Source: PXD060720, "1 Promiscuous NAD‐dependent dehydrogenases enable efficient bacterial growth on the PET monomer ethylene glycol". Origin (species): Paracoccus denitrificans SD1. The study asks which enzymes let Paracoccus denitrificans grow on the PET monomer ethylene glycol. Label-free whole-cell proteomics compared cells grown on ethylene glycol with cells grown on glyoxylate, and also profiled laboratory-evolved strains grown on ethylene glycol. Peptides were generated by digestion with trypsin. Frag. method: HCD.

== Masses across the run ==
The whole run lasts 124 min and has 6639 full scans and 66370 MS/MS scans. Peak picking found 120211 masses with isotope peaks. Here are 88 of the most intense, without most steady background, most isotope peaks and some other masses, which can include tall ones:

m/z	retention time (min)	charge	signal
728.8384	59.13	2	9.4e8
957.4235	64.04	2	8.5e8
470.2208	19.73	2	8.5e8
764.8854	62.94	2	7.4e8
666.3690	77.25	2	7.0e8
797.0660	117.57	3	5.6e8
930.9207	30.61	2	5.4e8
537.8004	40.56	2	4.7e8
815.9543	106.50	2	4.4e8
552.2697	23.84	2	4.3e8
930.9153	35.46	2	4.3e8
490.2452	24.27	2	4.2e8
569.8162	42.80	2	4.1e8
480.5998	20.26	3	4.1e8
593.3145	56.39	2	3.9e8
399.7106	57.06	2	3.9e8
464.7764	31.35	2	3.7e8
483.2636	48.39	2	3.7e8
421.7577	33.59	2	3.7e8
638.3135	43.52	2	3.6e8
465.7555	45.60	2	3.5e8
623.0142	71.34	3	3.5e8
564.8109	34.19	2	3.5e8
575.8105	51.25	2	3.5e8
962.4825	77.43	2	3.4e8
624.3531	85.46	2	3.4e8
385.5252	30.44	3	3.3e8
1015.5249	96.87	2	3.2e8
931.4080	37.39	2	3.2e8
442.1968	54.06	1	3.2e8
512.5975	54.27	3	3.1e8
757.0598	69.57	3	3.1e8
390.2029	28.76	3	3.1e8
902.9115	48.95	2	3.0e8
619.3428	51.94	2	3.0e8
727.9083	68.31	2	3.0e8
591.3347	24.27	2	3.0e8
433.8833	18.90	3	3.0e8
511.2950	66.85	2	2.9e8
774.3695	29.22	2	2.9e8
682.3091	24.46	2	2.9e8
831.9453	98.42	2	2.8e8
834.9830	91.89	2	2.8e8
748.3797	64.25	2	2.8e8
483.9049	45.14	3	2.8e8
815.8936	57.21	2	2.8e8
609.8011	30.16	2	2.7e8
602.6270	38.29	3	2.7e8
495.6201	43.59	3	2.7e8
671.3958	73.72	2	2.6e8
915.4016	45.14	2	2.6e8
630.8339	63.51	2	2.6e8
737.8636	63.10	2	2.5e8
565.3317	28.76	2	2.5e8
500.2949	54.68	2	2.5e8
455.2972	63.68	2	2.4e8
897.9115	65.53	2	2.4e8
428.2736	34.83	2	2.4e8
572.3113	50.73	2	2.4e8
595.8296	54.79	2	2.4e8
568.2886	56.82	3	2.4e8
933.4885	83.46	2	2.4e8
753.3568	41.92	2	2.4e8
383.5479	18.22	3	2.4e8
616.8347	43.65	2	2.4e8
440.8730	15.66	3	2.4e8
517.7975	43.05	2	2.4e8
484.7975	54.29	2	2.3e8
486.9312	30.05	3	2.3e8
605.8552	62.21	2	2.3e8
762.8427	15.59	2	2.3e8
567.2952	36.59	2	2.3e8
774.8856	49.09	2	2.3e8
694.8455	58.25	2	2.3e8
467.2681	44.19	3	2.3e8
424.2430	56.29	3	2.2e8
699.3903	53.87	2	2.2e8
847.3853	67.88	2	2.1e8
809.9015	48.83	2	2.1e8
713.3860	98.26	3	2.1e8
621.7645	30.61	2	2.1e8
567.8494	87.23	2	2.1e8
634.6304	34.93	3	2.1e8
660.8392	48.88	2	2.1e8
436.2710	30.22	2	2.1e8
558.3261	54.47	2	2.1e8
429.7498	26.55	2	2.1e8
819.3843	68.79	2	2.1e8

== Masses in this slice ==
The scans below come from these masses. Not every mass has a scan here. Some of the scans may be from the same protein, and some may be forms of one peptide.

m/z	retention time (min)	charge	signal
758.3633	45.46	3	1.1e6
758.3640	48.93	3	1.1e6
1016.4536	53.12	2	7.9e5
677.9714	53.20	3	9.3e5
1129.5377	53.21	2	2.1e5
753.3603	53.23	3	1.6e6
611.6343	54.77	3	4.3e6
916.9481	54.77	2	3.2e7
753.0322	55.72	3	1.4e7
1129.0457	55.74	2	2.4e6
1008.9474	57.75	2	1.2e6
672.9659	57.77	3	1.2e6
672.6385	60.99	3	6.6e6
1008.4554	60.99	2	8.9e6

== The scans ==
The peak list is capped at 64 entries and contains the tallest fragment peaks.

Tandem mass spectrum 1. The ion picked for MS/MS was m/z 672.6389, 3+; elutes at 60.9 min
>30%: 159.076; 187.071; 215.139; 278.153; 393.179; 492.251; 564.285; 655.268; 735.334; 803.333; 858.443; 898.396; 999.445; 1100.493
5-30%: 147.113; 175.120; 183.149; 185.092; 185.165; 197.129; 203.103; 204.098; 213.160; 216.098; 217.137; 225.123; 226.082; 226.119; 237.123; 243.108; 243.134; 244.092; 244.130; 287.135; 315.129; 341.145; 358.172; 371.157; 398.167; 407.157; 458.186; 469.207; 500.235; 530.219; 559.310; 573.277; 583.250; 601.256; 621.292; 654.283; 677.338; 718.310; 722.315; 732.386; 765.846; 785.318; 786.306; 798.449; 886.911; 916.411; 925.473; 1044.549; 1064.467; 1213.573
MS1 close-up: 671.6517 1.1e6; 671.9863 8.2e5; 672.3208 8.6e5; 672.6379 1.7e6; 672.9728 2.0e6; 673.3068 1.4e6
Top hit: DAQNTAAMLTTYNEVDMK
Estimated confidence: 0.99
Fragment assignments:
- y1, 147.113
- y2, 278.153
- y3, 393.179
- y4, 492.251
- y5, 621.292
- y6, 735.334
- y7, 898.396
- y8, 999.445
- y9, 1100.493
- y10, 1213.573
- b2, 187.071
- b3, 315.129
- b5, 530.219
- b6, 601.256
- b8, 803.333
- b9, 916.411
- y6-NH3, 718.310
- b6-H2O, 583.250
- b7-H2O, 654.283
- b7-NH3, 655.268
- b8-H2O, 785.318
- b8-NH3, 786.306
- a2, 159.076
- a3, 287.135
- int(TT-H2O), 185.092
- int(LT-H2O), 197.129
- int(TT), 203.103
- int(LT), 215.139
- int(NT), 216.098
- int(NE-H2O), 226.082
- int(TAA-H2O), 226.119
- int(QN), 243.108
- int(NE), 244.092
- int(TAA), 244.130
- int(NTAA), 358.172
- int(YNE), 407.157
- int(NEVD), 458.186

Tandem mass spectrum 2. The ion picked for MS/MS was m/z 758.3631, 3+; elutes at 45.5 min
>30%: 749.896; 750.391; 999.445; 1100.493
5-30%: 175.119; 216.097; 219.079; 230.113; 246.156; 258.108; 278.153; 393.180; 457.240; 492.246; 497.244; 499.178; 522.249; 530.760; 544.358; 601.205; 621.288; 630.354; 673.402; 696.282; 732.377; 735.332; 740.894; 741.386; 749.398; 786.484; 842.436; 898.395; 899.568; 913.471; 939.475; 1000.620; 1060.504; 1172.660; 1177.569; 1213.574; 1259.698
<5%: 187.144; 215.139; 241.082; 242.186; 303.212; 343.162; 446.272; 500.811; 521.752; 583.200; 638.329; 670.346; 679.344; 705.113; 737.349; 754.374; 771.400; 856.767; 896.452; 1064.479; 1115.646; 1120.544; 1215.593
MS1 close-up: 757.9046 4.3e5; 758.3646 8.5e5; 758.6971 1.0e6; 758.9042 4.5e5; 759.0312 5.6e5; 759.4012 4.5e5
Compared with scan 1, this peptide measures about 257.17 Da heavier. Shared peaks include scan 1's y3, y4, y5, y6, y7, y8, y9 and y10. Shifted by that mass: that scan's b8 to 1060.504 (b10 here).
Top hit: LKDAQNTAAM(ox)LTTYNEVDMK
Estimated confidence: 0.99
Fragment assignments:
- y2, 278.153
- y3, 393.180
- y4, 492.246
- y5, 621.288
- y6, 735.332
- y7, 898.395
- y8, 999.445
- y9, 1100.493
- y10, 1213.574
- b2, 242.186
- b6, 670.346
- b7, 771.400
- b8, 842.436
- b9, 913.471
- b9++, 457.240
- b10, 1060.504
- b10++, 530.760
- b7-NH3, 754.374
- b9-NH3, 896.452
- b10-H2O++, 521.752
- b10-NH3++, 522.249
- b13-H2O++, 679.344
- int(NEV), 343.162

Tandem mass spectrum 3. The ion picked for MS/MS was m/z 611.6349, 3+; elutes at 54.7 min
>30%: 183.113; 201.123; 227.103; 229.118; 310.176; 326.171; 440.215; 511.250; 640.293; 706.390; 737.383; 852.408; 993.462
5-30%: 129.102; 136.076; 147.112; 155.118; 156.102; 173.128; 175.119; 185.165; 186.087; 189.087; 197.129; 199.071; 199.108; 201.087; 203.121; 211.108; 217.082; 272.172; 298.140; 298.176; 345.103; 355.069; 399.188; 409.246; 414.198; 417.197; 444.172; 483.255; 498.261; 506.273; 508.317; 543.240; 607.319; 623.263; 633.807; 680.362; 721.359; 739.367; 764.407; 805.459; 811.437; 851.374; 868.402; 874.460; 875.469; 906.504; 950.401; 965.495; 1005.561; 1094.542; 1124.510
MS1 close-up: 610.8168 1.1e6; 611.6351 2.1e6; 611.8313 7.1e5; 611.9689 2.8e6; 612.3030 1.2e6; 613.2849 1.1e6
Top hit: EVPEVNAEIDGGDVVYK
Estimated confidence: 0.99
Fragment assignments:
- y1, 147.112
- y2, 310.176
- y3, 409.246
- y4, 508.317
- y6, 680.362
- y7, 737.383
- y8, 852.408
- y9, 965.495
- y9++, 483.255
- y10, 1094.542
- b2, 229.118
- b3, 326.171
- b7, 739.367
- b8, 868.402
- y1-H2O, 129.102
- b2-H2O, 211.108
- b7-H2O, 721.359
- b8-NH3, 851.374
- a2, 201.123
- a3, 298.176
- int(NA), 186.087
- int(VP), 197.129
- int(PE-CO), 199.108
- int(AE), 201.087
- int(PE), 227.103
- int(DGGD), 345.103
- int(EVNA), 414.198
- int(PEVN), 440.215
- int(PEVNA), 511.250
- int(PEVNAE), 640.293
- immonium Y, 136.076

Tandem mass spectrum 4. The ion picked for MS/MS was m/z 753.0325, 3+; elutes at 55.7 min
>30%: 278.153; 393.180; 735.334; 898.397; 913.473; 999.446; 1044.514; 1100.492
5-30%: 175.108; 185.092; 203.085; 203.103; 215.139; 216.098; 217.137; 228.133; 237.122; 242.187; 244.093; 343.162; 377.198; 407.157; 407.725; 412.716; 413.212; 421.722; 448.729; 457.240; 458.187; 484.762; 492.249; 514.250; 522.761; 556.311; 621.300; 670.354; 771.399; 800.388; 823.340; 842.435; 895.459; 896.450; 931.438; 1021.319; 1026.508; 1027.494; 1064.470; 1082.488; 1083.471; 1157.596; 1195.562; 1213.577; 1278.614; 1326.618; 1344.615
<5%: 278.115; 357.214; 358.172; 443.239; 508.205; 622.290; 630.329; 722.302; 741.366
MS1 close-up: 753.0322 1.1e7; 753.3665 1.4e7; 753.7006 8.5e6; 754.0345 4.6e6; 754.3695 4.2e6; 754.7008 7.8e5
Against scan 2, the neutral mass is about 15.99 Da lighter. Recurring here: that scan's y2, y3, y4, y6, y7, y8, y9 and y10. Shifted by that mass, divided by the ion's charge: that scan's b10 to 1044.514, b10++ to 522.761.
Top hit: LKDAQNTAAMLTTYNEVDMK
Estimated confidence: 0.99
Fragment assignments:
- y2, 278.153
- y3, 393.180
- y4, 492.249
- y6, 735.334
- y7, 898.397
- y8, 999.446
- y9, 1100.492
- y10, 1213.577
- y11, 1344.615
- b2, 242.187
- b3, 357.214
- b5, 556.311
- b6, 670.354
- b7, 771.399
- b8, 842.435
- b8++, 421.722
- b9, 913.473
- b9++, 457.240
- b10, 1044.514
- b10++, 522.761
- b11, 1157.596
- y9-H2O, 1082.488
- y9-NH3, 1083.471
- y10-H2O, 1195.562
- y11-H2O, 1326.618
- b7-H2O++, 377.198
- b8-H2O++, 412.716
- b8-NH3++, 413.212
- b9-H2O, 895.459
- b9-NH3, 896.450
- b9-NH3++, 448.729
- b10-H2O, 1026.508
- b10-NH3, 1027.494
- b10-NH3++, 514.250
- int(TT-CO), 175.108
- int(TT-H2O), 185.092
- int(AM), 203.085
- int(TT), 203.103
- int(LT), 215.139
- int(NT), 216.098
- int(NE), 244.093
- int(YN), 278.115
- int(NEV), 343.162
- int(NTAA), 358.172
- int(YNE), 407.157
- int(NEVD), 458.187
- int(TYNE), 508.205

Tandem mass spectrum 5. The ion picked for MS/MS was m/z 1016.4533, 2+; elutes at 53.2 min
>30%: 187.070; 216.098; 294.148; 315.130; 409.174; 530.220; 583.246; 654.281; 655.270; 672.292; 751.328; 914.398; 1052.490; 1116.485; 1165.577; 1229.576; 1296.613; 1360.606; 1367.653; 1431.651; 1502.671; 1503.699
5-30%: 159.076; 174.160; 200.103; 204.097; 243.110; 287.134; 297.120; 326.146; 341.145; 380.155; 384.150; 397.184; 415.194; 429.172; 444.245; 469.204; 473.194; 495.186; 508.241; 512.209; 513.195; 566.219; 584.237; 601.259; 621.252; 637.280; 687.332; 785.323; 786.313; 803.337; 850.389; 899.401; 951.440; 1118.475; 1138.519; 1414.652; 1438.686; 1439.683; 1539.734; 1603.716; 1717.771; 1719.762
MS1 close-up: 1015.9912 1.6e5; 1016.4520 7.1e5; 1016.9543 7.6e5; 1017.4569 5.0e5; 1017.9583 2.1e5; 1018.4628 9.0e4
Against scan 1, this peptide measures about 16.00 Da heavier. Recurring here: scan 1's b2, b3, b5, b6 and b8. Shifted by that mass: scan 1's y2 to 294.148, y3 to 409.174, y4 to 508.241, y5 to 637.280, y6 to 751.328.
Top hit: DAQNTAAMLTTYNEVDM(ox)K
Estimated confidence: 0.99
Fragment assignments:
- y2, 294.148
- y3, 409.174
- y4, 508.241
- y5, 637.280
- y6, 751.328
- y7, 914.398
- y9, 1116.485
- y10, 1229.576
- y11, 1360.606
- y12, 1431.651
- y13, 1502.671
- y14, 1603.716
- y15, 1717.771
- b2, 187.070
- b3, 315.130
- b4, 429.172
- b5, 530.220
- b6, 601.259
- b7, 672.292
- b8, 803.337
- y4-CH4SO, 444.245
- y6-CH4SO, 687.332
- y8-CH4SO, 951.440
- y9-CH4SO, 1052.490
- y10-CH4SO, 1165.577
- y11-CH4SO, 1296.613
- y12-CH4SO, 1367.653
- y13-CH4SO, 1438.686
- y14-CH4SO, 1539.734
- y15-H2O++, 850.389
- b3-H2O, 297.120
- b5-H2O, 512.209
- b5-NH3, 513.195
- b6-H2O, 583.246
- b6-NH3, 584.237
- b7-H2O, 654.281
- b7-NH3, 655.270
- b8-H2O, 785.323
- b8-NH3, 786.313
- b9-NH3, 899.401
- a2, 159.076
- a3, 287.134
- int(AQ), 200.103
- int(NT), 216.098
- int(QN), 243.110
- int(AQNT), 415.194
- y13-CH4SO iso1, 1439.683

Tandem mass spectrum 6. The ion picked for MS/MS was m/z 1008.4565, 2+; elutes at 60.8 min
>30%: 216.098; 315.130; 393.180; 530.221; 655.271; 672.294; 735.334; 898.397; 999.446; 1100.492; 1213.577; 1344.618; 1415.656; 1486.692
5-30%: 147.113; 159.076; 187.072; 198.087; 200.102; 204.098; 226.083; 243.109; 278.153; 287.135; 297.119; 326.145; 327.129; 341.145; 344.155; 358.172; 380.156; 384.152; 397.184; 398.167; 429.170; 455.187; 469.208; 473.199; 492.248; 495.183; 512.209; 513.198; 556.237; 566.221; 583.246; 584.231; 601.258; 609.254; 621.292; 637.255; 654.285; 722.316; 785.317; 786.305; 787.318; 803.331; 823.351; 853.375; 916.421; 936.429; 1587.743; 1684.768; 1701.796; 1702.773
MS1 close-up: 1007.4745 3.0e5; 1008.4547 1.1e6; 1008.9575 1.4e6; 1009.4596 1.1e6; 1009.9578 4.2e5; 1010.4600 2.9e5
Same neutral mass as scan 1, at another charge and at about the same time. Shared peaks include scan 1's y3, y4, y5, y6, y7, y8, y9 and y10.
Top hit: DAQNTAAMLTTYNEVDMK
Estimated confidence: 0.99
Fragment assignments:
- y1, 147.113
- y2, 278.153
- y3, 393.180
- y4, 492.248
- y5, 621.292
- y6, 735.334
- y7, 898.397
- y8, 999.446
- y9, 1100.492
- y10, 1213.577
- y11, 1344.618
- y12, 1415.656
- y13, 1486.692
- y14, 1587.743
- y15, 1701.796
- b2, 187.072
- b3, 315.130
- b4, 429.170
- b5, 530.221
- b6, 601.258
- b7, 672.294
- b8, 803.331
- b9, 916.421
- y15-NH3, 1684.768
- b3-H2O, 297.119
- b5-H2O, 512.209
- b5-NH3, 513.198
- b6-H2O, 583.246
- b6-NH3, 584.231
- b7-H2O, 654.285
- b7-NH3, 655.271
- b8-NH3, 786.305
- a2, 159.076
- a3, 287.135
- int(NT-H2O), 198.087
- int(AQ), 200.102
- int(NT), 216.098
- int(QN), 243.109
- int(QNT-H2O), 326.145
- int(QNT), 344.155
- int(NTAA), 358.172

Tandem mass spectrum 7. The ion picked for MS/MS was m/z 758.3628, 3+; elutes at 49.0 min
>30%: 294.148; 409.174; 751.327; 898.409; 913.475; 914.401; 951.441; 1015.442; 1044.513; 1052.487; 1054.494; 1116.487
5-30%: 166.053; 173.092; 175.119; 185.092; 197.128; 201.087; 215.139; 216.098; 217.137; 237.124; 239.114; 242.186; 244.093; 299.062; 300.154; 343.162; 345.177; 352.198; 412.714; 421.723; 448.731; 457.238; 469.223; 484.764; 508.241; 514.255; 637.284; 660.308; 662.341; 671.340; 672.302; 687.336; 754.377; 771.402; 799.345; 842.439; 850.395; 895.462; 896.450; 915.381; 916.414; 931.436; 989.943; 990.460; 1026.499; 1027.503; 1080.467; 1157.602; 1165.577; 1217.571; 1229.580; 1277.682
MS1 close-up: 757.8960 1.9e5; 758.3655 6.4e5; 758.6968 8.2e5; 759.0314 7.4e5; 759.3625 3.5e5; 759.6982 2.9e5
The same precursor as scan 2, but 4 min later. A modification may sit on another residue here, which would move the fragments between the two sites. Shared peaks include that scan's b2, b7, b8, b9 and b9++.
Top hit: LKDAQNTAAMLTTYNEVDM(ox)K
Estimated confidence: 0.99
Fragment assignments:
- y2, 294.148
- y3, 409.174
- y4, 508.241
- y5, 637.284
- y6, 751.327
- y7, 914.401
- y8, 1015.442
- y9, 1116.487
- y10, 1229.580
- b2, 242.186
- b7, 771.402
- b8, 842.439
- b8++, 421.723
- b9, 913.475
- b9++, 457.238
- b10, 1044.513
- b11, 1157.602
- b18++, 990.460
- y3-CH4SO, 345.177
- y8-CH4SO, 951.441
- y9-CH4SO, 1052.487
- y10-CH4SO, 1165.577
- y11-NH3++, 672.302
- y15-H2O++, 850.395
- b7-NH3, 754.377
- b8-H2O++, 412.714
- b9-H2O, 895.462
- b9-NH3, 896.450
- b9-NH3++, 448.731
- b10-H2O, 1026.499
- b10-NH3, 1027.503
- b10-NH3++, 514.255
- b13-H2O++, 671.340
- int(TA), 173.092
- int(LT-H2O), 197.128
- int(LT), 215.139
- int(NT), 216.098
- int(NE), 244.093
- int(NEV), 343.162

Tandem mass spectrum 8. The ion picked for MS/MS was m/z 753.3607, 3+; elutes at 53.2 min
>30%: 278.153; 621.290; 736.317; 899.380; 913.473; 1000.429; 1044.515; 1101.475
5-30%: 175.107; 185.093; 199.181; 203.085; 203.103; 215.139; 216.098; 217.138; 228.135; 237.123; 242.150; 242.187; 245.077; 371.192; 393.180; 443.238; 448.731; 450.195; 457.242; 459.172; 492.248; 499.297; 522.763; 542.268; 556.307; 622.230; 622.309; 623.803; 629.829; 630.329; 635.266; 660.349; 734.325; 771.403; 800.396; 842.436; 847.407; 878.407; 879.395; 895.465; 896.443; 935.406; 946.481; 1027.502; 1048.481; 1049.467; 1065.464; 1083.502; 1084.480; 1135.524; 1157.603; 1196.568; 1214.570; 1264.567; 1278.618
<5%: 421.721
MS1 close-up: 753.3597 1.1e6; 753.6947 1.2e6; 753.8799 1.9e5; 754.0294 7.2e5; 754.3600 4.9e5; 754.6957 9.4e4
Relative to scan 4, the neutral mass is about 0.98 Da heavier. The peaks in common include scan 4's b9, b9++, b10, b10++, b11, y2, y3 and y4. Moved by the same mass: that scan's y6 to 736.317, y7 to 899.380, y8 to 1000.429, y9 to 1101.475, y10 to 1214.570.
Top hit: LKDAQNTAAMLTTYN(deam)EVDMK
Estimated confidence: 0.99
Fragment assignments:
- y2, 278.153
- y3, 393.180
- y4, 492.248
- y5, 621.290
- y6, 736.317
- y7, 899.380
- y7++, 450.195
- y8, 1000.429
- y9, 1101.475
- y10, 1214.570
- b2, 242.187
- b5, 556.307
- b7, 771.403
- b8, 842.436
- b8++, 421.721
- b9, 913.473
- b9++, 457.242
- b10, 1044.515
- b10++, 522.763
- b11, 1157.603
- b12++, 629.829
- b9-H2O, 895.465
- b9-NH3, 896.443
- b9-NH3++, 448.731
- int(TT-CO), 175.107
- int(TT-H2O), 185.093
- int(AM), 203.085
- int(TT), 203.103
- int(LT), 215.139
- int(NT), 216.098
- int(N(deam)E), 245.077
- int(N(deam)EVD), 459.172
- b12++ iso1, 630.329

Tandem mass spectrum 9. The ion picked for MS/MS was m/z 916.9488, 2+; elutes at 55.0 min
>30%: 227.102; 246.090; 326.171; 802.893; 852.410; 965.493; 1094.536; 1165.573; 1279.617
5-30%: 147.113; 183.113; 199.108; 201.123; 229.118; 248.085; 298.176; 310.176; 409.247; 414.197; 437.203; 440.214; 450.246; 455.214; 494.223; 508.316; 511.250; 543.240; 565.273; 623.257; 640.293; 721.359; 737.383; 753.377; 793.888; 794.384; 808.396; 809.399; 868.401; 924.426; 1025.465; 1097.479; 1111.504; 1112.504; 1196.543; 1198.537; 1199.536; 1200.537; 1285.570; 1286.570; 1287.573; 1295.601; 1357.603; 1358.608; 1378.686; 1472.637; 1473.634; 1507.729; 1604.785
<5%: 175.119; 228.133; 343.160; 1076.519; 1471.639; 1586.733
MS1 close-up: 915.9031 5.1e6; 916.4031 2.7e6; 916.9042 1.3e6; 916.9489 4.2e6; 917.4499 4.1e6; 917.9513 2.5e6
The same neutral mass as scan 3, at another charge and at about the same time. Recurring here: that scan's y1, y2, y3, y4, y7, y8, y9 and y10.
Top hit: EVPEVNAEIDGGDVVYK
Estimated confidence: 0.99
Fragment assignments:
- y1, 147.113
- y2, 310.176
- y3, 409.247
- y4, 508.316
- y7, 737.383
- y8, 852.410
- y9, 965.493
- y10, 1094.536
- y11, 1165.573
- y12, 1279.617
- y13, 1378.686
- y14, 1507.729
- y15, 1604.785
- y15++, 802.893
- b2, 229.118
- b3, 326.171
- b4, 455.214
- b8, 868.401
- y10-H2O, 1076.519
- y15-H2O++, 793.888
- y15-NH3++, 794.384
- b4-H2O, 437.203
- a2, 201.123
- a3, 298.176
- int(PE-CO), 199.108
- int(PE), 227.102
- int(EVN), 343.160
- int(EVNA), 414.197
- int(PEVN), 440.214
- int(PEVNA), 511.250
- int(PEVNAE), 640.293
Further peaks fit a co-eluting peptide: MNIDASSSTDSGVDFGAR (2+, m/z 915.40): y1 175.119, b2 246.090, y4 450.246, y5 565.273, y7 721.359, y8 808.396, y11 1111.504, y12 1198.537, y13 1285.570, y15 1471.639

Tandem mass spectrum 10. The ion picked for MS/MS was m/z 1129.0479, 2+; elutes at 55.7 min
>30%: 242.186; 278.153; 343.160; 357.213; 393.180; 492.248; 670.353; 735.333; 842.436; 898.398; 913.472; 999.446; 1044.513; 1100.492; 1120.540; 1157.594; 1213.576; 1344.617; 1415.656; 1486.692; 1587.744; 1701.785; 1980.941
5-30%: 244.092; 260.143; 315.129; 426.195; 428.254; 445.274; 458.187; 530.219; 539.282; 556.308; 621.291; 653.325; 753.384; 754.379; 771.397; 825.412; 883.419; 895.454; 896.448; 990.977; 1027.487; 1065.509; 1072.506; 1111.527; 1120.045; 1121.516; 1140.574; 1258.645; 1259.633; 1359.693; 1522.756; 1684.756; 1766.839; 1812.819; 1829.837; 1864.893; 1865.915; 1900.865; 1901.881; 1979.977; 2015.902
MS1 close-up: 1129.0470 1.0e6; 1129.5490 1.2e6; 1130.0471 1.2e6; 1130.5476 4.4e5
The same neutral mass as scan 4, at another charge and at about the same time. Shared peaks include scan 4's y3, y4, y6, y7, y8, y9, y10 and y11.
Top hit: LKDAQNTAAMLTTYNEVDMK
Estimated confidence: 0.99
Fragment assignments:
- y2, 278.153
- y3, 393.180
- y4, 492.248
- y5, 621.291
- y6, 735.333
- y7, 898.398
- y8, 999.446
- y9, 1100.492
- y10, 1213.576
- y11, 1344.617
- y12, 1415.656
- y13, 1486.692
- y14, 1587.744
- y15, 1701.785
- y16, 1829.837
- y17, 1900.865
- y18, 2015.902
- y19++, 1072.506
- b2, 242.186
- b3, 357.213
- b4, 428.254
- b5, 556.308
- b6, 670.353
- b7, 771.397
- b8, 842.436
- b9, 913.472
- b10, 1044.513
- b11, 1157.594
- b12, 1258.645
- b13, 1359.693
- b14, 1522.756
- b16++, 883.419
- b17, 1864.893
- y2-H2O, 260.143
- y15-NH3, 1684.756
- y16-NH3, 1812.819
- b5-NH3, 539.282
- b6-NH3, 653.325
- b7-H2O, 753.384
- b7-NH3, 754.379
- b8-NH3, 825.412
- b9-H2O, 895.454
- b9-NH3, 896.448
- b10-NH3, 1027.487
- b11-NH3, 1140.574
- precursor-H2O++, 1120.045
- precursor-NH3++, 1120.540
- int(NE), 244.092
- int(DAQ), 315.129
- int(NEV), 343.160
- int(NEVD), 458.187
- y17 iso1, 1901.881

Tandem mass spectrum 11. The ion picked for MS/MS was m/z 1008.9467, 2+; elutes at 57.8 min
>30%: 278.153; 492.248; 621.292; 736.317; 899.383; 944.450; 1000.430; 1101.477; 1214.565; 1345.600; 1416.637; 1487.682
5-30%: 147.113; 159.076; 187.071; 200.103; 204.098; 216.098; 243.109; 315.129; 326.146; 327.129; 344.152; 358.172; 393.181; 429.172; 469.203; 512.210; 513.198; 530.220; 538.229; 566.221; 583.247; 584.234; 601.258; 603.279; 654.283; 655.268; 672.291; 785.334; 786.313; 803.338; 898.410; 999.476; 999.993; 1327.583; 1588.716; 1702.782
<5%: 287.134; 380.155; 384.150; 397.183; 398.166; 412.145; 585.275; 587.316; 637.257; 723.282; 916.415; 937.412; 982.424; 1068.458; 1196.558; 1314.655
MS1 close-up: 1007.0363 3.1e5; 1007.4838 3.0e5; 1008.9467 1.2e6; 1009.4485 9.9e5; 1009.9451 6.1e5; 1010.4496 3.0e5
Relative to scan 6, the neutral mass is about 0.98 Da heavier. Recurring here: scan 6's b7, b8, b9, y1, y2, y3, y4 and y5. Moved by the same mass: that scan's y6 to 736.317, y7 to 899.383, y8 to 1000.430, y9 to 1101.477, y10 to 1214.565.
Top hit: DAQNTAAMLTTYN(deam)EVDMK
Estimated confidence: 0.99
Fragment assignments:
- y1, 147.113
- y2, 278.153
- y3, 393.181
- y4, 492.248
- y5, 621.292
- y6, 736.317
- y7, 899.383
- y8, 1000.430
- y9, 1101.477
- y10, 1214.565
- y11, 1345.600
- y12, 1416.637
- y13, 1487.682
- y14, 1588.716
- b2, 187.071
- b3, 315.129
- b4, 429.172
- b5, 530.220
- b6, 601.258
- b7, 672.291
- b8, 803.338
- b9, 916.415
- y5-H2O, 603.279
- y8-H2O, 982.424
- y10-H2O, 1196.558
- y11-H2O, 1327.583
- b4-NH3, 412.145
- b5-H2O, 512.210
- b5-NH3, 513.198
- b6-H2O, 583.247
- b6-NH3, 584.234
- b7-H2O, 654.283
- b7-NH3, 655.268
- b8-NH3, 786.313
- b9-H2O, 898.410
- a2, 159.076
- a3, 287.134
- int(AQ), 200.103
- int(NT), 216.098
- int(QN), 243.109
- int(NTAA), 358.172

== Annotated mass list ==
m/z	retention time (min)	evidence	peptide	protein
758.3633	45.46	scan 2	LKDAQNTAAM(ox)LTTYNEVDMK	Dihydrolipoyllysine-residue succinyltransferase component of 2-oxoglutarate dehydrogenase complex (A1AZH2)
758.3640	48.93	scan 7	LKDAQNTAAMLTTYNEVDM(ox)K	Dihydrolipoyllysine-residue succinyltransferase component of 2-oxoglutarate dehydrogenase complex (A1AZH2)
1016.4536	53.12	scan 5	DAQNTAAMLTTYNEVDM(ox)K	Dihydrolipoyllysine-residue succinyltransferase component of 2-oxoglutarate dehydrogenase complex (A1AZH2)
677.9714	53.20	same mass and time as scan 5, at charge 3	DAQNTAAMLTTYNEVDM(ox)K	Dihydrolipoyllysine-residue succinyltransferase component of 2-oxoglutarate dehydrogenase complex (A1AZH2)
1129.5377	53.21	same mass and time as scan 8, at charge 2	LKDAQNTAAMLTTYN(deam)EVDMK	Dihydrolipoyllysine-residue succinyltransferase component of 2-oxoglutarate dehydrogenase complex (A1AZH2)
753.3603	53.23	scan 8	LKDAQNTAAMLTTYN(deam)EVDMK	Dihydrolipoyllysine-residue succinyltransferase component of 2-oxoglutarate dehydrogenase complex (A1AZH2)
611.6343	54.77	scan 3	EVPEVNAEIDGGDVVYK	Dihydrolipoyllysine-residue succinyltransferase component of 2-oxoglutarate dehydrogenase complex (A1AZH2)
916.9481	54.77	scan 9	EVPEVNAEIDGGDVVYK	Dihydrolipoyllysine-residue succinyltransferase component of 2-oxoglutarate dehydrogenase complex (A1AZH2)
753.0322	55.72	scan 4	LKDAQNTAAMLTTYNEVDMK	Dihydrolipoyllysine-residue succinyltransferase component of 2-oxoglutarate dehydrogenase complex (A1AZH2)
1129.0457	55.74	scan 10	LKDAQNTAAMLTTYNEVDMK	Dihydrolipoyllysine-residue succinyltransferase component of 2-oxoglutarate dehydrogenase complex (A1AZH2)
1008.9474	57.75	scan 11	DAQNTAAMLTTYN(deam)EVDMK	Dihydrolipoyllysine-residue succinyltransferase component of 2-oxoglutarate dehydrogenase complex (A1AZH2)
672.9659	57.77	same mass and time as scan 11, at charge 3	DAQNTAAMLTTYN(deam)EVDMK	Dihydrolipoyllysine-residue succinyltransferase component of 2-oxoglutarate dehydrogenase complex (A1AZH2)
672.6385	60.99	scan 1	DAQNTAAMLTTYNEVDMK	Dihydrolipoyllysine-residue succinyltransferase component of 2-oxoglutarate dehydrogenase complex (A1AZH2)
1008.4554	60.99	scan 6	DAQNTAAMLTTYNEVDMK	Dihydrolipoyllysine-residue succinyltransferase component of 2-oxoglutarate dehydrogenase complex (A1AZH2)

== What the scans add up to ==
- Scans 1, 2, 3, 4, 5, 6, 7, 8, 9, 10 and 11: 3 peptides of Dihydrolipoyllysine-residue succinyltransferase component of 2-oxoglutarate dehydrogenase complex (Pden_0554, A1AZH2). These scans cover residues 297-316 and 353-369 of its 510 residues.